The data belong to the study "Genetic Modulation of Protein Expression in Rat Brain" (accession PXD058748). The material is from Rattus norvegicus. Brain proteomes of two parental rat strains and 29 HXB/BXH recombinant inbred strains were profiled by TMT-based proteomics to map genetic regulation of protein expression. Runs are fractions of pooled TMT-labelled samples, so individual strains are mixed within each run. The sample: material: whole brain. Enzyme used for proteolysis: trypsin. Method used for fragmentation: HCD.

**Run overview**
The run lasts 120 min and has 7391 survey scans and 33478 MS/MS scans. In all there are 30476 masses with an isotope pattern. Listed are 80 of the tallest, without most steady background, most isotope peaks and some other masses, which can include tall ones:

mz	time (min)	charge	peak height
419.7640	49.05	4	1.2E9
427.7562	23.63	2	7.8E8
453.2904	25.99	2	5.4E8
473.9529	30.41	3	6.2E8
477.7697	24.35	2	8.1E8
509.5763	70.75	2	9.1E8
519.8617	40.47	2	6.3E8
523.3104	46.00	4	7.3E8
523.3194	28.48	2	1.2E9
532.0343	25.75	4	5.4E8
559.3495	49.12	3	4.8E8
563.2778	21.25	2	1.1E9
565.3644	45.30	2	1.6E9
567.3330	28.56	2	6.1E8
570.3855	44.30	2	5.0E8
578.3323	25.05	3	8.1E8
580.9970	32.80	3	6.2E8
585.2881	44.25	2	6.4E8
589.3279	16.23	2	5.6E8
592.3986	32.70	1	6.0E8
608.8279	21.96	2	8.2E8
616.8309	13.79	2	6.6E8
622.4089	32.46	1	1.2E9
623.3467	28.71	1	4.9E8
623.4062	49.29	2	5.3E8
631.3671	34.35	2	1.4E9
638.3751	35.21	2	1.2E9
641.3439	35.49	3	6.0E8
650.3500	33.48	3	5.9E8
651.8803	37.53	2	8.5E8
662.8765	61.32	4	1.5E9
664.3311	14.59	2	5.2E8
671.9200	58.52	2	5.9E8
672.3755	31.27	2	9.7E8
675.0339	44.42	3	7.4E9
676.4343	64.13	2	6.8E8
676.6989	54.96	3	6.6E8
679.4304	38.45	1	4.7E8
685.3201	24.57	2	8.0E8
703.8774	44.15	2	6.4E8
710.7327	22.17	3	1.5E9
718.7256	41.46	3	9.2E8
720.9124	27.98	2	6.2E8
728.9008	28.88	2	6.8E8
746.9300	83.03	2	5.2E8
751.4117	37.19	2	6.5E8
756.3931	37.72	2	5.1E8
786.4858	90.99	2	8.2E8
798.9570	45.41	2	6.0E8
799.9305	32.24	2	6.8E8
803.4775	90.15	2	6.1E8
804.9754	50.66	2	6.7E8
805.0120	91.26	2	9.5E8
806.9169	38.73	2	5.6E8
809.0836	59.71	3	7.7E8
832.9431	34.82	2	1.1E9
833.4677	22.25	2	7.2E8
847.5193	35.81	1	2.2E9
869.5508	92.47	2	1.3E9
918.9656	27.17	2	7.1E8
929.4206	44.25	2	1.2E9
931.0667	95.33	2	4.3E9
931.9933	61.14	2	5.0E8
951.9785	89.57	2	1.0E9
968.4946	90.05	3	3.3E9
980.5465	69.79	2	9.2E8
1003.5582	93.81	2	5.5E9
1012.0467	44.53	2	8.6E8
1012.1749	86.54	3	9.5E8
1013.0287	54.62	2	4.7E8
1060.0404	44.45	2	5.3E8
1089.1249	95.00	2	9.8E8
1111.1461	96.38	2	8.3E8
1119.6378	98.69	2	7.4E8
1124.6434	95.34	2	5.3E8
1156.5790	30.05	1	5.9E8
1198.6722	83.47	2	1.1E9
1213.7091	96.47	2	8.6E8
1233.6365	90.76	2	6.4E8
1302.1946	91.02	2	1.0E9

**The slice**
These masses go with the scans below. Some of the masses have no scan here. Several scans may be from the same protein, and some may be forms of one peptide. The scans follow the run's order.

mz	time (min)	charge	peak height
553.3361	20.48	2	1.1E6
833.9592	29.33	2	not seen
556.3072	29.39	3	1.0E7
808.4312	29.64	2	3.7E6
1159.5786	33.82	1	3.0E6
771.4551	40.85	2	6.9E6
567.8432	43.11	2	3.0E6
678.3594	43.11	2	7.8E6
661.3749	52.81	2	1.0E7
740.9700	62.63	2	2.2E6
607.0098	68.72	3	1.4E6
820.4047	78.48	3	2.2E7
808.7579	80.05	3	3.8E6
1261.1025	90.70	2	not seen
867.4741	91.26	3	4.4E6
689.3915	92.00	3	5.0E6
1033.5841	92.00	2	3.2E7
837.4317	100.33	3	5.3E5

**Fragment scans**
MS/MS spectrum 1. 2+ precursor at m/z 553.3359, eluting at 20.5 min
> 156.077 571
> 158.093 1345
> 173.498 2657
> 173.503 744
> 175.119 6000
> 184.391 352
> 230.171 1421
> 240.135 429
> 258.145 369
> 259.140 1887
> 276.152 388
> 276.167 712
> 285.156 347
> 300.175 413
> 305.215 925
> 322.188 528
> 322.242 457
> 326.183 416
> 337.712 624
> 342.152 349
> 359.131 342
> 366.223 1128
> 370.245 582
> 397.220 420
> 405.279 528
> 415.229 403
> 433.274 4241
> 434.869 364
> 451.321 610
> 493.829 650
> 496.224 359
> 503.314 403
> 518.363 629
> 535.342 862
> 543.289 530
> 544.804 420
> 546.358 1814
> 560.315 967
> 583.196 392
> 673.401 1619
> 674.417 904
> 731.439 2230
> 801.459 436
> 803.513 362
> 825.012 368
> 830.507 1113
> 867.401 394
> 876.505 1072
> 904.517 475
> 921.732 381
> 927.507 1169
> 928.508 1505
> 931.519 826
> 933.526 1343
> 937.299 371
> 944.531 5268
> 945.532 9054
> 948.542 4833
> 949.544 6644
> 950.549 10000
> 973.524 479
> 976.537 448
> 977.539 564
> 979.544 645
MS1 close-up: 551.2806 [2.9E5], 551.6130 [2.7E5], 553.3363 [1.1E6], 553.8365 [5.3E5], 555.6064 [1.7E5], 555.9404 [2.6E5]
Candidate sequences:
1) [+304.2071]-QIQGVTR | 0.85
Fragment annotation:
158.093 → y1-NH3
175.119 → y1
240.135 → int(GVT-H2O)
258.145 → int(GVT)
259.140 → y2-NH3
276.167 → y2
285.156 → int(QGV)
305.215 → tag ion
405.279 → a1
415.229 → y4-NH3
433.274 → b1
518.363 → a2
543.289 → y5-NH3
546.358 → b2
560.315 → y5
673.401 → y6
674.417 → b3
731.439 → b4
830.507 → b5

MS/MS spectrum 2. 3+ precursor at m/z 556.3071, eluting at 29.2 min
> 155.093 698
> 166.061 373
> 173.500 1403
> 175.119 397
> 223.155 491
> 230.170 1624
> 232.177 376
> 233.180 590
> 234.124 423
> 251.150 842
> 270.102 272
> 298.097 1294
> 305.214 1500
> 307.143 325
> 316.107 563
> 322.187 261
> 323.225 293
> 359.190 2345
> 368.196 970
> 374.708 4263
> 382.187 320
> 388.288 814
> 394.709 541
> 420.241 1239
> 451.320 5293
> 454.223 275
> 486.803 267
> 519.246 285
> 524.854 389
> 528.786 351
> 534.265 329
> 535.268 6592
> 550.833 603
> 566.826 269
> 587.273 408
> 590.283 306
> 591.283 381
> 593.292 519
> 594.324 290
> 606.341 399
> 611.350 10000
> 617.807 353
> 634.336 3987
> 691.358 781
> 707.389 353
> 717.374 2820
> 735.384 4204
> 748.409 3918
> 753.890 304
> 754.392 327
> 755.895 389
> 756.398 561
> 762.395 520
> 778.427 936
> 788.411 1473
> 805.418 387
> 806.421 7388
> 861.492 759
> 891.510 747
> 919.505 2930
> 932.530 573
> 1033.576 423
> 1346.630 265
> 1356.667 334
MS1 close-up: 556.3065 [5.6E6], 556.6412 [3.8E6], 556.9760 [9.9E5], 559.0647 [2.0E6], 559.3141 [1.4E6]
Candidate sequences:
1) [+304.2071]-DDVTALHC[+57.0215]K[+304.2071] | 0.99
Fragment annotation:
223.155 → int(LH-CO)
251.150 → int(LH)
270.102 → int(HC[+57.0215]-CO)
298.097 → int(HC[+57.0215])
305.214 → tag ion
322.187 → int(ALH)
374.708 → y3++
420.241 → b1
451.320 → y1
528.786 → b7++
535.268 → b2
566.826 → y7++
594.324 → y2-NH3
606.341 → a3
611.350 → y2
634.336 → b3
707.389 → a4
717.374 → b4-H2O
735.384 → b4
748.409 → y3
778.427 → a5
788.411 → b5-H2O
806.421 → b5
861.492 → y4
891.510 → a6
919.505 → b6
932.530 → y5
1033.576 → y6

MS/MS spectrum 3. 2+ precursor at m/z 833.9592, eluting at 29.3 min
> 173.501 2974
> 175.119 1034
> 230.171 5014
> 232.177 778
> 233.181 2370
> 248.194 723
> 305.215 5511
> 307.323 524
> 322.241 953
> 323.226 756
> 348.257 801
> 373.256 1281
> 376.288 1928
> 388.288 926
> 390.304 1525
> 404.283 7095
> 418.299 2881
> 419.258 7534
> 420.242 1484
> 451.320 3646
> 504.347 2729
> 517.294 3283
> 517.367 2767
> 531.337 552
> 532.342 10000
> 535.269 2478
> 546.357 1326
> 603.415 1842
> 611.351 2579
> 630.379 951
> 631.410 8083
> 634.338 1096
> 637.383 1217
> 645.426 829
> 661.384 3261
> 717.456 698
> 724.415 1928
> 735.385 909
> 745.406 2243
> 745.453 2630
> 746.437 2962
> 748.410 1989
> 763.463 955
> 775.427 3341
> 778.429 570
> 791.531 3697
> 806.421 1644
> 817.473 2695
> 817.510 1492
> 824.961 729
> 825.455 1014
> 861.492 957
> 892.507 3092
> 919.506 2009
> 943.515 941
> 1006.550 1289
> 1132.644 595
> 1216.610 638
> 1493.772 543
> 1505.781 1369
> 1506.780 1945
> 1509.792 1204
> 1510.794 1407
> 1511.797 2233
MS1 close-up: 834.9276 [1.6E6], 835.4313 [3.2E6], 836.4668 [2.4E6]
Same neutral mass as scan 2, in a different charge state and at about the same time. Recurring here: scan 2's b3, b4, b5, b6, y1, y2, y3 and y4.
Candidate sequences:
1) [+304.2071]-DDVTALHC[+57.0215]K[+304.2071] | 0.99
Fragment annotation:
305.215 → tag ion
420.242 → b1
451.320 → y1
517.294 → y6++
535.269 → b2
611.351 → y2
634.338 → b3
735.385 → b4
748.410 → y3
778.429 → a5
806.421 → b5
861.492 → y4
919.506 → b6
1132.644 → y7

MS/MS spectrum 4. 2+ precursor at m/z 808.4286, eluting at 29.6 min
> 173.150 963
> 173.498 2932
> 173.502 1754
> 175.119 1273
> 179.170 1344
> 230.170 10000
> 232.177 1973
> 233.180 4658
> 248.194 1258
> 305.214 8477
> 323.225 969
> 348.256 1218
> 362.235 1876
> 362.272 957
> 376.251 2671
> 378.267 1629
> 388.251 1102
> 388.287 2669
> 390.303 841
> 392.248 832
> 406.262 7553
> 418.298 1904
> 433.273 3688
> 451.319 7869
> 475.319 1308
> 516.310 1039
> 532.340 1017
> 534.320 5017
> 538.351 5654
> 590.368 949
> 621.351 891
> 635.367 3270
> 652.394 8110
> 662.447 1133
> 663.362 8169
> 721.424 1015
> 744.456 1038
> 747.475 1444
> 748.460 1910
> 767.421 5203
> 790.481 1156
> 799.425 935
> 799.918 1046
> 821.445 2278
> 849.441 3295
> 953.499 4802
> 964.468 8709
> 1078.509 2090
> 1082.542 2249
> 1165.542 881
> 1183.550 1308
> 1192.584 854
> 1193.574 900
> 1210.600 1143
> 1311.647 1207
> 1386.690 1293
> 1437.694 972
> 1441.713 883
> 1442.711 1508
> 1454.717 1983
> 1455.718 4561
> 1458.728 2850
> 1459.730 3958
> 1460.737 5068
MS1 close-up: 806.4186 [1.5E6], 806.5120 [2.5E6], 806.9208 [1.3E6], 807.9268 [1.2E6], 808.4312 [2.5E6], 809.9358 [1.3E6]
Candidate sequences:
1) [+304.2071]-TQEWDNSK[+304.2071] | 0.99
Fragment annotation:
305.214 → tag ion
378.267 → a1
406.262 → b1
451.319 → y1
516.310 → b2-H2O
534.320 → b2
538.351 → y2
635.367 → a3
652.394 → y3
663.362 → b3
767.421 → y4
799.425 → parent-H2O++
799.918 → parent-NH3++
821.445 → a4
849.441 → b4
953.499 → y5
964.468 → b5
1078.509 → b6
1082.542 → y6
1165.542 → b7
1192.584 → y7-H2O
1193.574 → y7-NH3
1210.600 → y7

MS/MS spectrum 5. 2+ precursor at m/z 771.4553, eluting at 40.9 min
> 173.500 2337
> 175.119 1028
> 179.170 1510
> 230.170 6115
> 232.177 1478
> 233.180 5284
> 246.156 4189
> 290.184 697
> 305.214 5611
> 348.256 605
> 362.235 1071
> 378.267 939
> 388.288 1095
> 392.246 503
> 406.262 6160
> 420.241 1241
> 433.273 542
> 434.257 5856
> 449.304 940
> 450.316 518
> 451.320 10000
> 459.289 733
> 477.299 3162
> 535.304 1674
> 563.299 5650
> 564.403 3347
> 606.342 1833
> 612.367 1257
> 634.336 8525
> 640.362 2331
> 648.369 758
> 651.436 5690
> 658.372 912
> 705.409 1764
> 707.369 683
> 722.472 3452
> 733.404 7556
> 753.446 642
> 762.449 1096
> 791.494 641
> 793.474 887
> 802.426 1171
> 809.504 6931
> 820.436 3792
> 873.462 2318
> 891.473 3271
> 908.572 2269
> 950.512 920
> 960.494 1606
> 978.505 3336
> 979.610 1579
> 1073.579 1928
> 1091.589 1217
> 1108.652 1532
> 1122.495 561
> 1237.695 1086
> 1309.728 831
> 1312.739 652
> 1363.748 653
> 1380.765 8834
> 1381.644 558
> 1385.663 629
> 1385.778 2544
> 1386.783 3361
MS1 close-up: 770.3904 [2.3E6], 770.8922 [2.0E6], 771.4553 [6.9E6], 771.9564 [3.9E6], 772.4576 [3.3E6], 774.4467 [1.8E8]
Candidate sequences:
1) [+304.2071]-EEAVSASLK[+304.2071] | 0.99
Fragment annotation:
305.214 → tag ion
406.262 → a1
434.257 → b1
451.320 → y1
535.304 → a2
563.299 → b2
564.403 → y2
606.342 → a3
634.336 → b3
651.436 → y3
705.409 → a4
722.472 → y4
733.404 → b4
762.449 → parent-H2O++
791.494 → y5-H2O
802.426 → b5-H2O
809.504 → y5
820.436 → b5
873.462 → b6-H2O
891.473 → b6
908.572 → y6
950.512 → a7
960.494 → b7-H2O
978.505 → b7
979.610 → y7
1073.579 → b8-H2O
1091.589 → b8
1108.652 → y8

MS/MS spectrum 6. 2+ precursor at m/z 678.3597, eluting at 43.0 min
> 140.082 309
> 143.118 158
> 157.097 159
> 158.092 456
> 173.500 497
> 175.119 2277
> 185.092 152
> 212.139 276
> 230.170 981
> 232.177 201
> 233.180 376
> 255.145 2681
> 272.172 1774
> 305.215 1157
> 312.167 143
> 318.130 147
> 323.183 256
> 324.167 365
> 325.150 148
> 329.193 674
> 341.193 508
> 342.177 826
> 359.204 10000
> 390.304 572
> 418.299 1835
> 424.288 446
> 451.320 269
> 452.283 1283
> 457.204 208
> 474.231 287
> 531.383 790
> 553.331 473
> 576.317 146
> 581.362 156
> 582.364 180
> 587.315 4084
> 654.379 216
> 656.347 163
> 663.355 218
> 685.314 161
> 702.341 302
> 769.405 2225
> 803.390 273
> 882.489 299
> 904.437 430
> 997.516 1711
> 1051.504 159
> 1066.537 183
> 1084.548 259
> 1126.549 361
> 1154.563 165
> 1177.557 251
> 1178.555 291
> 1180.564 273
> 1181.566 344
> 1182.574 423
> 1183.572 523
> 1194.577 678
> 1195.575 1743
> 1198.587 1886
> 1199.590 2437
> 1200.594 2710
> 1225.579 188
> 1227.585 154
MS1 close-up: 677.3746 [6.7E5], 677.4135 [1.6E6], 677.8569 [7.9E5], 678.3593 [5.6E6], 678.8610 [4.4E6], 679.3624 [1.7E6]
Candidate sequences:
1) [+304.2071]-FTTDLDSPR | 0.99
Fragment annotation:
157.097 → int(SP-CO)
158.092 → y1-NH3
175.119 → y1
185.092 → int(SP)
255.145 → y2-NH3
272.172 → y2
305.215 → tag ion
318.130 → int(TTD)
341.193 → y3-H2O
342.177 → y3-NH3
359.204 → y3
424.288 → a1
452.283 → b1
457.204 → y4-NH3
474.231 → y4
553.331 → b2
587.315 → y5
654.379 → b3
685.314 → y6-NH3
702.341 → y6
769.405 → b4
803.390 → y7
882.489 → b5
904.437 → y8
997.516 → b6
1066.537 → b7-H2O
1084.548 → b7

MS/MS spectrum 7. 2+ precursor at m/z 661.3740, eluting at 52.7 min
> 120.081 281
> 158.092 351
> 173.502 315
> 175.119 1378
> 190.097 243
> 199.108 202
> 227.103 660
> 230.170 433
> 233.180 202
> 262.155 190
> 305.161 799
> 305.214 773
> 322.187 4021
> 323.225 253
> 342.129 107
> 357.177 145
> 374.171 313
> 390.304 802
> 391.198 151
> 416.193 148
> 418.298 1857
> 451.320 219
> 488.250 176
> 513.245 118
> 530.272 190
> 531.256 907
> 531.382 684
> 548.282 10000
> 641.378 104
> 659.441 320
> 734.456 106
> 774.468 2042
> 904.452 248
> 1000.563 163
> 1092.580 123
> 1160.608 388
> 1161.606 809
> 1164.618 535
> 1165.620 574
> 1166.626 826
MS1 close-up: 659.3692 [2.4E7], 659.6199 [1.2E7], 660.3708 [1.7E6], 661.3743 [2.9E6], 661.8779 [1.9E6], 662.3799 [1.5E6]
Candidate sequences:
1) [+304.2071]-IIQDPEFR | 0.99
Fragment annotation:
120.081 → imm. F
158.092 → y1-NH3
175.119 → y1
199.108 → int(PE-CO)
227.103 → int(PE)
305.161 → y2-NH3
305.214 → tag ion
322.187 → y2
342.129 → int(DPE)
357.177 → int(IQD)
374.171 → int(PEF)
390.304 → a1
418.298 → b1
530.272 → y4-H2O
531.256 → y4-NH3
531.382 → b2
548.282 → y4
659.441 → b3
774.468 → b4
904.452 → y7
1000.563 → b6

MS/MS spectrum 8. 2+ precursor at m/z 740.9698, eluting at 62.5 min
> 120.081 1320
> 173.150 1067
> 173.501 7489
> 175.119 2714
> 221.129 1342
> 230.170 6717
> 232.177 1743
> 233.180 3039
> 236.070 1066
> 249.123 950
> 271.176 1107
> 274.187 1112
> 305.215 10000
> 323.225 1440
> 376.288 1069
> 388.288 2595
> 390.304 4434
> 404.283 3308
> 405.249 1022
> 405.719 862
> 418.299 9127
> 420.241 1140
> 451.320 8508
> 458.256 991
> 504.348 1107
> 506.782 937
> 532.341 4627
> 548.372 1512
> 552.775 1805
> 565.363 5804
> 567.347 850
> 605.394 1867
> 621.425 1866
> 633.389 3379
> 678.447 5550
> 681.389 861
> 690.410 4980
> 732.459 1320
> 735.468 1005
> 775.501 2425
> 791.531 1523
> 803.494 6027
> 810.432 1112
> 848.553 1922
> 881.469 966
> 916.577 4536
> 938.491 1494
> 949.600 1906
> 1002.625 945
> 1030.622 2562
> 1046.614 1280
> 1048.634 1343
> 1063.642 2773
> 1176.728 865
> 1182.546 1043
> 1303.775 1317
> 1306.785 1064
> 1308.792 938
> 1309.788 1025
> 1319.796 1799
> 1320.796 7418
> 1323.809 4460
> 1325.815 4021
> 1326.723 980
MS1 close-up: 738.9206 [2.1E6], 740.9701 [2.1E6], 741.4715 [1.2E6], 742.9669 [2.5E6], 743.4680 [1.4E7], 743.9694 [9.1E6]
Candidate sequences:
1) [+304.2071]-LNTGILNK[+304.2071] | 0.99
Fragment annotation:
305.215 → tag ion
390.304 → a1
418.299 → b1
451.320 → y1
504.348 → a2
532.341 → b2
565.363 → y2
605.394 → a3
633.389 → b3
678.447 → y3
690.410 → b4
732.459 → parent-NH3++
775.501 → a5
791.531 → y4
803.494 → b5
848.553 → y5
916.577 → b6
949.600 → y6
1002.625 → a7
1030.622 → b7
1046.614 → y7-NH3
1063.642 → y7

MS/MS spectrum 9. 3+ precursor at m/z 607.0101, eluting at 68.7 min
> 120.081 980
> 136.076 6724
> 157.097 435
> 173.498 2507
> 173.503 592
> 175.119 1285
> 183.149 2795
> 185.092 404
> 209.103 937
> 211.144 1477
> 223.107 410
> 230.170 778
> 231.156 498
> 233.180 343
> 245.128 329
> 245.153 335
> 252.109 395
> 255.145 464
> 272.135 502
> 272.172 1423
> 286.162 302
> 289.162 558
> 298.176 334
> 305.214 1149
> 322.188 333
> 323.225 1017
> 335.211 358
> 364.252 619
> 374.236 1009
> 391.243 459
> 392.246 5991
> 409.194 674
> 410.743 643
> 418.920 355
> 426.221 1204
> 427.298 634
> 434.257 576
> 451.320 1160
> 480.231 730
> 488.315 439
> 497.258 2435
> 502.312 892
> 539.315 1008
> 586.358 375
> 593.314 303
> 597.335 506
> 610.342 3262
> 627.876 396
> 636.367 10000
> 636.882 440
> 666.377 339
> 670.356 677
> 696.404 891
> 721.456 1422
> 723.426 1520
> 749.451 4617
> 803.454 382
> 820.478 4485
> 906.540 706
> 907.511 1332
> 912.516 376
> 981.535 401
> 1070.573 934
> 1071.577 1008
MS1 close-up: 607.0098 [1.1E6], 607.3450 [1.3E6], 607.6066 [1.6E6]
Candidate sequences:
1) [+304.2071]-SPFIYSPIIAHNR | 0.99
Fragment annotation:
120.081 → imm. F
136.076 → imm. Y
157.097 → int(SP-CO)
175.119 → y1
183.149 → int(PI-CO)
185.092 → int(SP)
209.103 → int(AH)
211.144 → int(PI)
245.128 → int(PF)
252.109 → int(HN)
272.135 → y2-NH3
289.162 → y2
298.176 → int(SPI)
305.214 → tag ion
322.188 → int(IAH)
364.252 → a1
392.246 → b1
409.194 → y3-NH3
410.743 → y7++
426.221 → y3
480.231 → y4-NH3
497.258 → y4
593.314 → y5-NH3
610.342 → y5
636.367 → b3
721.456 → a4
723.426 → y6
749.451 → b4
803.454 → y7-NH3
820.478 → y7
907.511 → y8
912.516 → b5
981.535 → b6-H2O
1070.573 → y9
1071.577 → y9 isotope

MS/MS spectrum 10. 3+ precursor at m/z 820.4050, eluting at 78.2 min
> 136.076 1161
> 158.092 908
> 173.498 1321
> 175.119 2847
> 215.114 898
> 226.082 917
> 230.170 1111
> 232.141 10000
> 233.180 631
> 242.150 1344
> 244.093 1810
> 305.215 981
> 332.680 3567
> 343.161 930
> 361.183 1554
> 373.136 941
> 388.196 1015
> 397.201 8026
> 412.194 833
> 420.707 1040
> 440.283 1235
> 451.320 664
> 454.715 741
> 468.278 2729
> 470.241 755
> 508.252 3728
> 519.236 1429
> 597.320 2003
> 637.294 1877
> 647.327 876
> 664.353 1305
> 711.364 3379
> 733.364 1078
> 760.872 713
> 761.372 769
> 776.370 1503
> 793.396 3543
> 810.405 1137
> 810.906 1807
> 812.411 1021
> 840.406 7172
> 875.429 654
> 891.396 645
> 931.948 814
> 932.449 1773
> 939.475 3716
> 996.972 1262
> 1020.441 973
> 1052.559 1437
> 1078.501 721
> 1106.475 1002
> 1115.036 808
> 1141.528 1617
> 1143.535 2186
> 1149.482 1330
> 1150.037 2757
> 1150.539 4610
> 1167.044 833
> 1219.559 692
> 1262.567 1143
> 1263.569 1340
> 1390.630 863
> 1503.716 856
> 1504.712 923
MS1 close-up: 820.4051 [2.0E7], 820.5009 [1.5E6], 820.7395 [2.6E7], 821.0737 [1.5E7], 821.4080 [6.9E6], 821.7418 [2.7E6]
Candidate sequences:
1) [+304.2071]-YENEVLQLEEDERFEGR | 0.99
Fragment annotation:
136.076 → imm. Y
158.092 → y1-NH3
175.119 → y1
215.114 → y2-NH3
226.082 → int(EN-H2O)
232.141 → y2
242.150 → int(LQ)
244.093 → int(EN)
305.215 → tag ion
332.680 → y5++
343.161 → int(NEV)
361.183 → y3
373.136 → int(ENE)
388.196 → y6-H2O++
397.201 → y6++
440.283 → a1
454.715 → y7++
468.278 → b1
508.252 → y4
519.236 → y8++
597.320 → b2
647.327 → y5-NH3
664.353 → y5
711.364 → b3
760.872 → y12++
761.372 → y12++ isotope
776.370 → y6-NH3
793.396 → y6
810.405 → y13++
810.906 → y13++ isotope
812.411 → a4
840.406 → b4
891.396 → y7-NH3
931.948 → y15++
932.449 → y15++ isotope
939.475 → b5
1020.441 → y8-NH3
1052.559 → b6
1149.482 → y9-NH3
1262.567 → y10-NH3
1263.569 → y10-NH3 isotope
1390.630 → y11-NH3
1503.716 → y12-NH3
1504.712 → y12-NH3 isotope

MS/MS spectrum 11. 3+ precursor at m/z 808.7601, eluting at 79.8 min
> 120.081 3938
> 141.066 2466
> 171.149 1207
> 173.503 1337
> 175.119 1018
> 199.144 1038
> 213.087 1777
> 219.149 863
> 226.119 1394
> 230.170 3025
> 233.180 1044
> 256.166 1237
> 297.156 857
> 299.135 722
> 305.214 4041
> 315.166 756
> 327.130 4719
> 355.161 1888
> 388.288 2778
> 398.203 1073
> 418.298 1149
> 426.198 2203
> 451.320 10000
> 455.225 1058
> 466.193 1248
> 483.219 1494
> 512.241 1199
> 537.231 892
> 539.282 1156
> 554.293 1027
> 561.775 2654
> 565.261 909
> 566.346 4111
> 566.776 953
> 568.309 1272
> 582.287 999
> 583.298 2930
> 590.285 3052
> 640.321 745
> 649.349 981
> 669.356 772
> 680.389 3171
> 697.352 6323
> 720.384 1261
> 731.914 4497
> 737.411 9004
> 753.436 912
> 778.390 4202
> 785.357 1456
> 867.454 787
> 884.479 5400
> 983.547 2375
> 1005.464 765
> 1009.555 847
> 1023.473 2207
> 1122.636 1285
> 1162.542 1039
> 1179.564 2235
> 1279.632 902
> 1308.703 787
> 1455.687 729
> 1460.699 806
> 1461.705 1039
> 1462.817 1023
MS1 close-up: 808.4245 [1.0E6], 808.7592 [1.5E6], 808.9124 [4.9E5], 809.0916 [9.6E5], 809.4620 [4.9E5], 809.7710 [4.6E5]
Candidate sequences:
1) [+304.2071]-ESGAEPQEAVLQQLHQLSR | 0.90
Fragment annotation:
175.119 → y1
305.214 → tag ion
649.349 → b4
753.436 → y6
778.390 → b5
1009.555 → y8
1122.636 → y9

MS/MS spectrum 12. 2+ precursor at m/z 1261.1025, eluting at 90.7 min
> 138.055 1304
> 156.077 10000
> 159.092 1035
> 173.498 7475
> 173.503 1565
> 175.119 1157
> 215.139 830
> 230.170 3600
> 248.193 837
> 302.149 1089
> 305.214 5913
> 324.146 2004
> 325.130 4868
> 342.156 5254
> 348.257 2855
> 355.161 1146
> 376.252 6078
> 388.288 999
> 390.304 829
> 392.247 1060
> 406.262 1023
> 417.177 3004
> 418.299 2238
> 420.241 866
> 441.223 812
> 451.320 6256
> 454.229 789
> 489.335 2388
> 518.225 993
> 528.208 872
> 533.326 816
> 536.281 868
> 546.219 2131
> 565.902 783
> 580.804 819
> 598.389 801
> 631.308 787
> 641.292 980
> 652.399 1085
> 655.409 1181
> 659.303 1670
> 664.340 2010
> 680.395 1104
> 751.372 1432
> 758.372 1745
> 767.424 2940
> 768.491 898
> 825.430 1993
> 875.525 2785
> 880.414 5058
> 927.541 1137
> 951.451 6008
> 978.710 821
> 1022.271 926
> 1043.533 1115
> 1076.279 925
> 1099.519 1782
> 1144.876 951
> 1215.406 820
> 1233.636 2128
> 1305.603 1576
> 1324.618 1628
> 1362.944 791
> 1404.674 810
Candidate sequences:
1) [+304.2071]-AC[+57.0215]QSEAPSTSVPGFDELVWH | 0.99
Fragment annotation:
156.077 → y1
159.092 → imm. W
302.149 → int(PGF)
305.214 → tag ion
324.146 → y2-H2O
342.156 → y2
348.257 → a1
376.252 → b1
417.177 → int(PGFD)
441.223 → y3
536.281 → b2
546.219 → int(PGFDE)
659.303 → int(PGFDEL)
664.340 → b3
751.372 → b4
880.414 → b5
951.451 → b6
1099.519 → y9
1305.603 → b10-H2O
1404.674 → b11-H2O

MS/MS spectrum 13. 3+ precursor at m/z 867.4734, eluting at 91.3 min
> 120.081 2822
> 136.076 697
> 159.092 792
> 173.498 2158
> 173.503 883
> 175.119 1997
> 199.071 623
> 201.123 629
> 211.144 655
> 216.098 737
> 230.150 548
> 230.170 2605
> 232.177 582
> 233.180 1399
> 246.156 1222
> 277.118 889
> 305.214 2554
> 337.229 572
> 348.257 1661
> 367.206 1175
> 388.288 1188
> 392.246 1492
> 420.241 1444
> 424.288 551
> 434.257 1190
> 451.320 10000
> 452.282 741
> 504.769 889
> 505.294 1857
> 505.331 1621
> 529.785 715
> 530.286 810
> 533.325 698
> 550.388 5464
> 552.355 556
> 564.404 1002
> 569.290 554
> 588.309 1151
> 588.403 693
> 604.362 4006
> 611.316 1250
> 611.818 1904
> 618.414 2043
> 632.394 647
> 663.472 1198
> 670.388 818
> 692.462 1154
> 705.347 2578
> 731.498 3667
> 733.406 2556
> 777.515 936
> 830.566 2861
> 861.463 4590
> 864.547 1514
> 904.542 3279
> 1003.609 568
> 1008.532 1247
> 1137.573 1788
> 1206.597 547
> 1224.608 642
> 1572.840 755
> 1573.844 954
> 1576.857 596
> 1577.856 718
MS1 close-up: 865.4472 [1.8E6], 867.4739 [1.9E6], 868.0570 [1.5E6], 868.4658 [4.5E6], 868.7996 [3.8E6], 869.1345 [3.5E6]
Candidate sequences:
1) [+304.2071]-EAVEQFESQGVDLSNIVK[+304.2071] | 0.99
Fragment annotation:
120.081 → imm. F
201.123 → int(LS)
216.098 → int(SQ)
277.118 → int(FE)
305.214 → tag ion
434.257 → b1
451.320 → y1
505.294 → b2
550.388 → y2
604.362 → b3
663.472 → y3
733.406 → b4
777.515 → y4
861.463 → b5
864.547 → y5
1008.532 → b6
1137.573 → b7
1206.597 → b8-H2O
1224.608 → b8

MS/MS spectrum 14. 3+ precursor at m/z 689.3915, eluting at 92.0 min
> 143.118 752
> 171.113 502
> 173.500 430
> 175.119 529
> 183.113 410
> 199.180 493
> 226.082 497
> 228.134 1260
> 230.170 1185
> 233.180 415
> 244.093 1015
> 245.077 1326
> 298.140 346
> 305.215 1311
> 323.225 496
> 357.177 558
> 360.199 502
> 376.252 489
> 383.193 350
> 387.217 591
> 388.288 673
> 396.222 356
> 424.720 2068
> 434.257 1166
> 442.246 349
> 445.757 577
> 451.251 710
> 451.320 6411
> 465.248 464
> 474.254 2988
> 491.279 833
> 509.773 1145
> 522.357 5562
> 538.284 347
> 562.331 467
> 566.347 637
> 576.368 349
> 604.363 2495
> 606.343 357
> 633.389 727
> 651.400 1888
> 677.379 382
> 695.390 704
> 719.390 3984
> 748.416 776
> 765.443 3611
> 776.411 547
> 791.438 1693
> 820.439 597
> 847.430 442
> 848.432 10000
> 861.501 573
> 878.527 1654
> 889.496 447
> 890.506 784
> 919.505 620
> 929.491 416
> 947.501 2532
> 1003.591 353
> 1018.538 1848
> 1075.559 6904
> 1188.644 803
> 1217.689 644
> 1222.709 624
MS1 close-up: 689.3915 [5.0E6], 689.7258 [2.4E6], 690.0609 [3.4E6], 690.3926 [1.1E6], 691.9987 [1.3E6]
Candidate sequences:
1) [+304.2071]-EGLDEVAGIINEAK[+304.2071] | 0.99
Fragment annotation:
143.118 → int(GL-CO)
171.113 → int(GL)
226.082 → int(NE-H2O)
228.134 → int(IN)
244.093 → int(NE)
245.077 → int(DE)
305.215 → tag ion
357.177 → int(INE)
434.257 → b1
451.320 → y1
491.279 → b2
522.357 → y2
576.368 → a3
604.363 → b3
633.389 → y3-H2O
651.400 → y3
719.390 → b4
748.416 → y4-NH3
765.443 → y4
820.439 → a5
848.432 → b5
861.501 → y5-NH3
878.527 → y5
919.505 → a6
929.491 → b6-H2O
947.501 → b6
1018.538 → b7
1075.559 → b8
1188.644 → b9
Likely interfering peptide: [+304.2071]-AWTQVLLGQAEDK[+304.2071] (3+, m/z 689.73): b2 562.331, y2 566.347, y3 695.390, b4 791.438, b5 890.506, b6 1003.591

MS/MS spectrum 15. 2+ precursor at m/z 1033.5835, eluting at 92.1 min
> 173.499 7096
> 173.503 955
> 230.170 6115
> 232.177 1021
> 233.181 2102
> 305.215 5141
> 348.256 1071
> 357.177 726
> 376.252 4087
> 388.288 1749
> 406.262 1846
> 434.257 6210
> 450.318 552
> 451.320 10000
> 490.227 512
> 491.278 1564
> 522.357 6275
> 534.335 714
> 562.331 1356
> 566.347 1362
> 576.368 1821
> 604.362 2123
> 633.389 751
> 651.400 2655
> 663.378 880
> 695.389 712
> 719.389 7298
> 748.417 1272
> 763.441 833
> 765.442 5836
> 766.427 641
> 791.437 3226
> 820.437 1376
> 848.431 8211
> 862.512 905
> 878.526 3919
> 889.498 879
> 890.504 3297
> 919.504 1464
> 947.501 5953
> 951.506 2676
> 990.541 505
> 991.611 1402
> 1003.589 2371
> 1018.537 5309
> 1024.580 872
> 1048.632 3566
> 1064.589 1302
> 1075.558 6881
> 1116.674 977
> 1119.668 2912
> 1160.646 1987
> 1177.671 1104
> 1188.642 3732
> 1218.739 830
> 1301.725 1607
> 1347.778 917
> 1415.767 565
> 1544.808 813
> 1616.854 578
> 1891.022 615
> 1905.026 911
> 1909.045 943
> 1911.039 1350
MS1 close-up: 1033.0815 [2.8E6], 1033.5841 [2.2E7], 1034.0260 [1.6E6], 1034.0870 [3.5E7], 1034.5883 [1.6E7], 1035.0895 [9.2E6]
Same neutral mass as scan 14, at another charge and at about the same time. Recurring here: scan 14's b7, b8, b9, y1, y2, y3, y4 and y5.
Candidate sequences:
1) [+304.2071]-EGLDEVAGIINEAK[+304.2071] | 0.99
Fragment annotation:
305.215 → tag ion
357.177 → int(INE)
406.262 → a1
434.257 → b1
451.320 → y1
491.278 → b2
522.357 → y2
576.368 → a3
604.362 → b3
633.389 → y3-H2O
651.400 → y3
719.389 → b4
748.417 → y4-NH3
765.442 → y4
820.437 → a5
848.431 → b5
878.526 → y5
919.504 → a6
947.501 → b6
990.541 → a7
991.611 → y6
1018.537 → b7
1024.580 → parent-H2O++
1048.632 → y7
1075.558 → b8
1119.668 → y8
1160.646 → a9
1188.642 → b9
1218.739 → y9
1301.725 → b10
1347.778 → y10
1415.767 → b11
1544.808 → b12
Likely interfering peptide: [+304.2071]-AWTQVLLGQAEDK[+304.2071] (2+, m/z 1034.09): b2 562.331, y2 566.347, b3 663.378, y3 695.389, y4 766.427, b4 791.437, b5 890.504, y6 951.506, b6 1003.589, y7 1064.589, b7 1116.674, y8 1177.671, b12 1616.854

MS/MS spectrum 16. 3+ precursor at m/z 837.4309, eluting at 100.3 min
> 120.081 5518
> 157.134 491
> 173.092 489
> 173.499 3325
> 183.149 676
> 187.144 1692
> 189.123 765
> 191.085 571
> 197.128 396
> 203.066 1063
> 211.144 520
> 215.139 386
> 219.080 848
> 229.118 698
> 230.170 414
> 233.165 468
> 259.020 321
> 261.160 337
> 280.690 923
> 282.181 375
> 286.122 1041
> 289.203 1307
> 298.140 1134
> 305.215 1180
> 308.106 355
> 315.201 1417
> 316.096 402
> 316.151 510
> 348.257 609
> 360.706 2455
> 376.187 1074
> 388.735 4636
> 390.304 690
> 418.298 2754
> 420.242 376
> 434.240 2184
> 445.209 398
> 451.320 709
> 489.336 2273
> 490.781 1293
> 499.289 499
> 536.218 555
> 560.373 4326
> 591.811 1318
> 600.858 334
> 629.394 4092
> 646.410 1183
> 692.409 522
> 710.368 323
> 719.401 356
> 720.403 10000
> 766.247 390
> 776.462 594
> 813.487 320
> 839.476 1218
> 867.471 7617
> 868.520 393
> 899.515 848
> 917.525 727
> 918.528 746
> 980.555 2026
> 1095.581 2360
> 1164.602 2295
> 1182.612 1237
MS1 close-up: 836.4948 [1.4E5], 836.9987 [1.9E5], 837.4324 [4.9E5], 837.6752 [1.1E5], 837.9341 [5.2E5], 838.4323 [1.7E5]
Candidate sequences:
1) [+304.2071]-IQM[+15.9949]SSVESQNALLRQENSR | 0.90
Fragment annotation:
316.151 → int(SVE)
376.187 → y3
390.304 → a1
418.298 → b1
499.289 → y8-H2O++
591.811 → y10-H2O++
839.476 → a5
867.471 → b5
1095.581 → b7
1164.602 → b8-H2O
1182.612 → b8

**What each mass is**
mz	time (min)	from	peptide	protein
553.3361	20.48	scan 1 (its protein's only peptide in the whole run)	[+304.2071]-QIQGVTR	Nacad (rests on one peptide)
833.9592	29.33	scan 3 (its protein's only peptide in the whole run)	[+304.2071]-DDVTALHC[+57.0215]K[+304.2071]	Signal recognition particle subunit SRP72 (A6JCW4) (rests on one peptide)
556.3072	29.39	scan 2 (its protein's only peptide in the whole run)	[+304.2071]-DDVTALHC[+57.0215]K[+304.2071]	Signal recognition particle subunit SRP72 (A6JCW4) (rests on one peptide)
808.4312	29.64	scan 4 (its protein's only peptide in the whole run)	[+304.2071]-TQEWDNSK[+304.2071]	Tenm4 (rests on one peptide)
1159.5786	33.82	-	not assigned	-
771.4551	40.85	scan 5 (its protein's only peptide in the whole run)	[+304.2071]-EEAVSASLK[+304.2071]	Lum (rests on one peptide)
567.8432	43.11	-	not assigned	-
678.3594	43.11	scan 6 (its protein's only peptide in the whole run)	[+304.2071]-FTTDLDSPR	Tnc (rests on one peptide)
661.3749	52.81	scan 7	[+304.2071]-IIQDPEFR	Agl
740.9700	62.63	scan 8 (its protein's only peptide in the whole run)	[+304.2071]-LNTGILNK[+304.2071]	Top1 (rests on one peptide)
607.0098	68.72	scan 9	[+304.2071]-SPFIYSPIIAHNR	Trappc9
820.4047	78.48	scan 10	[+304.2071]-YENEVLQLEEDERFEGR	Scn1b
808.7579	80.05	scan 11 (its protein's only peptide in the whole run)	[+304.2071]-ESGAEPQEAVLQQLHQLSR	Lrrc45 (rests on one peptide)
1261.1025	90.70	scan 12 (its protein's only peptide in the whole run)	[+304.2071]-AC[+57.0215]QSEAPSTSVPGFDELVWH	Ndufaf7 (rests on one peptide)
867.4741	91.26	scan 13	[+304.2071]-EAVEQFESQGVDLSNIVK[+304.2071]	Armc6
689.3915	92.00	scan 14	[+304.2071]-EGLDEVAGIINEAK[+304.2071]	Ckap5
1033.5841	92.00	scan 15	[+304.2071]-EGLDEVAGIINEAK[+304.2071]	Ckap5
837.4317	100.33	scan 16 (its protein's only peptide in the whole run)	[+304.2071]-IQM[+15.9949]SSVESQNALLRQENSR	Tmf1 (rests on one peptide)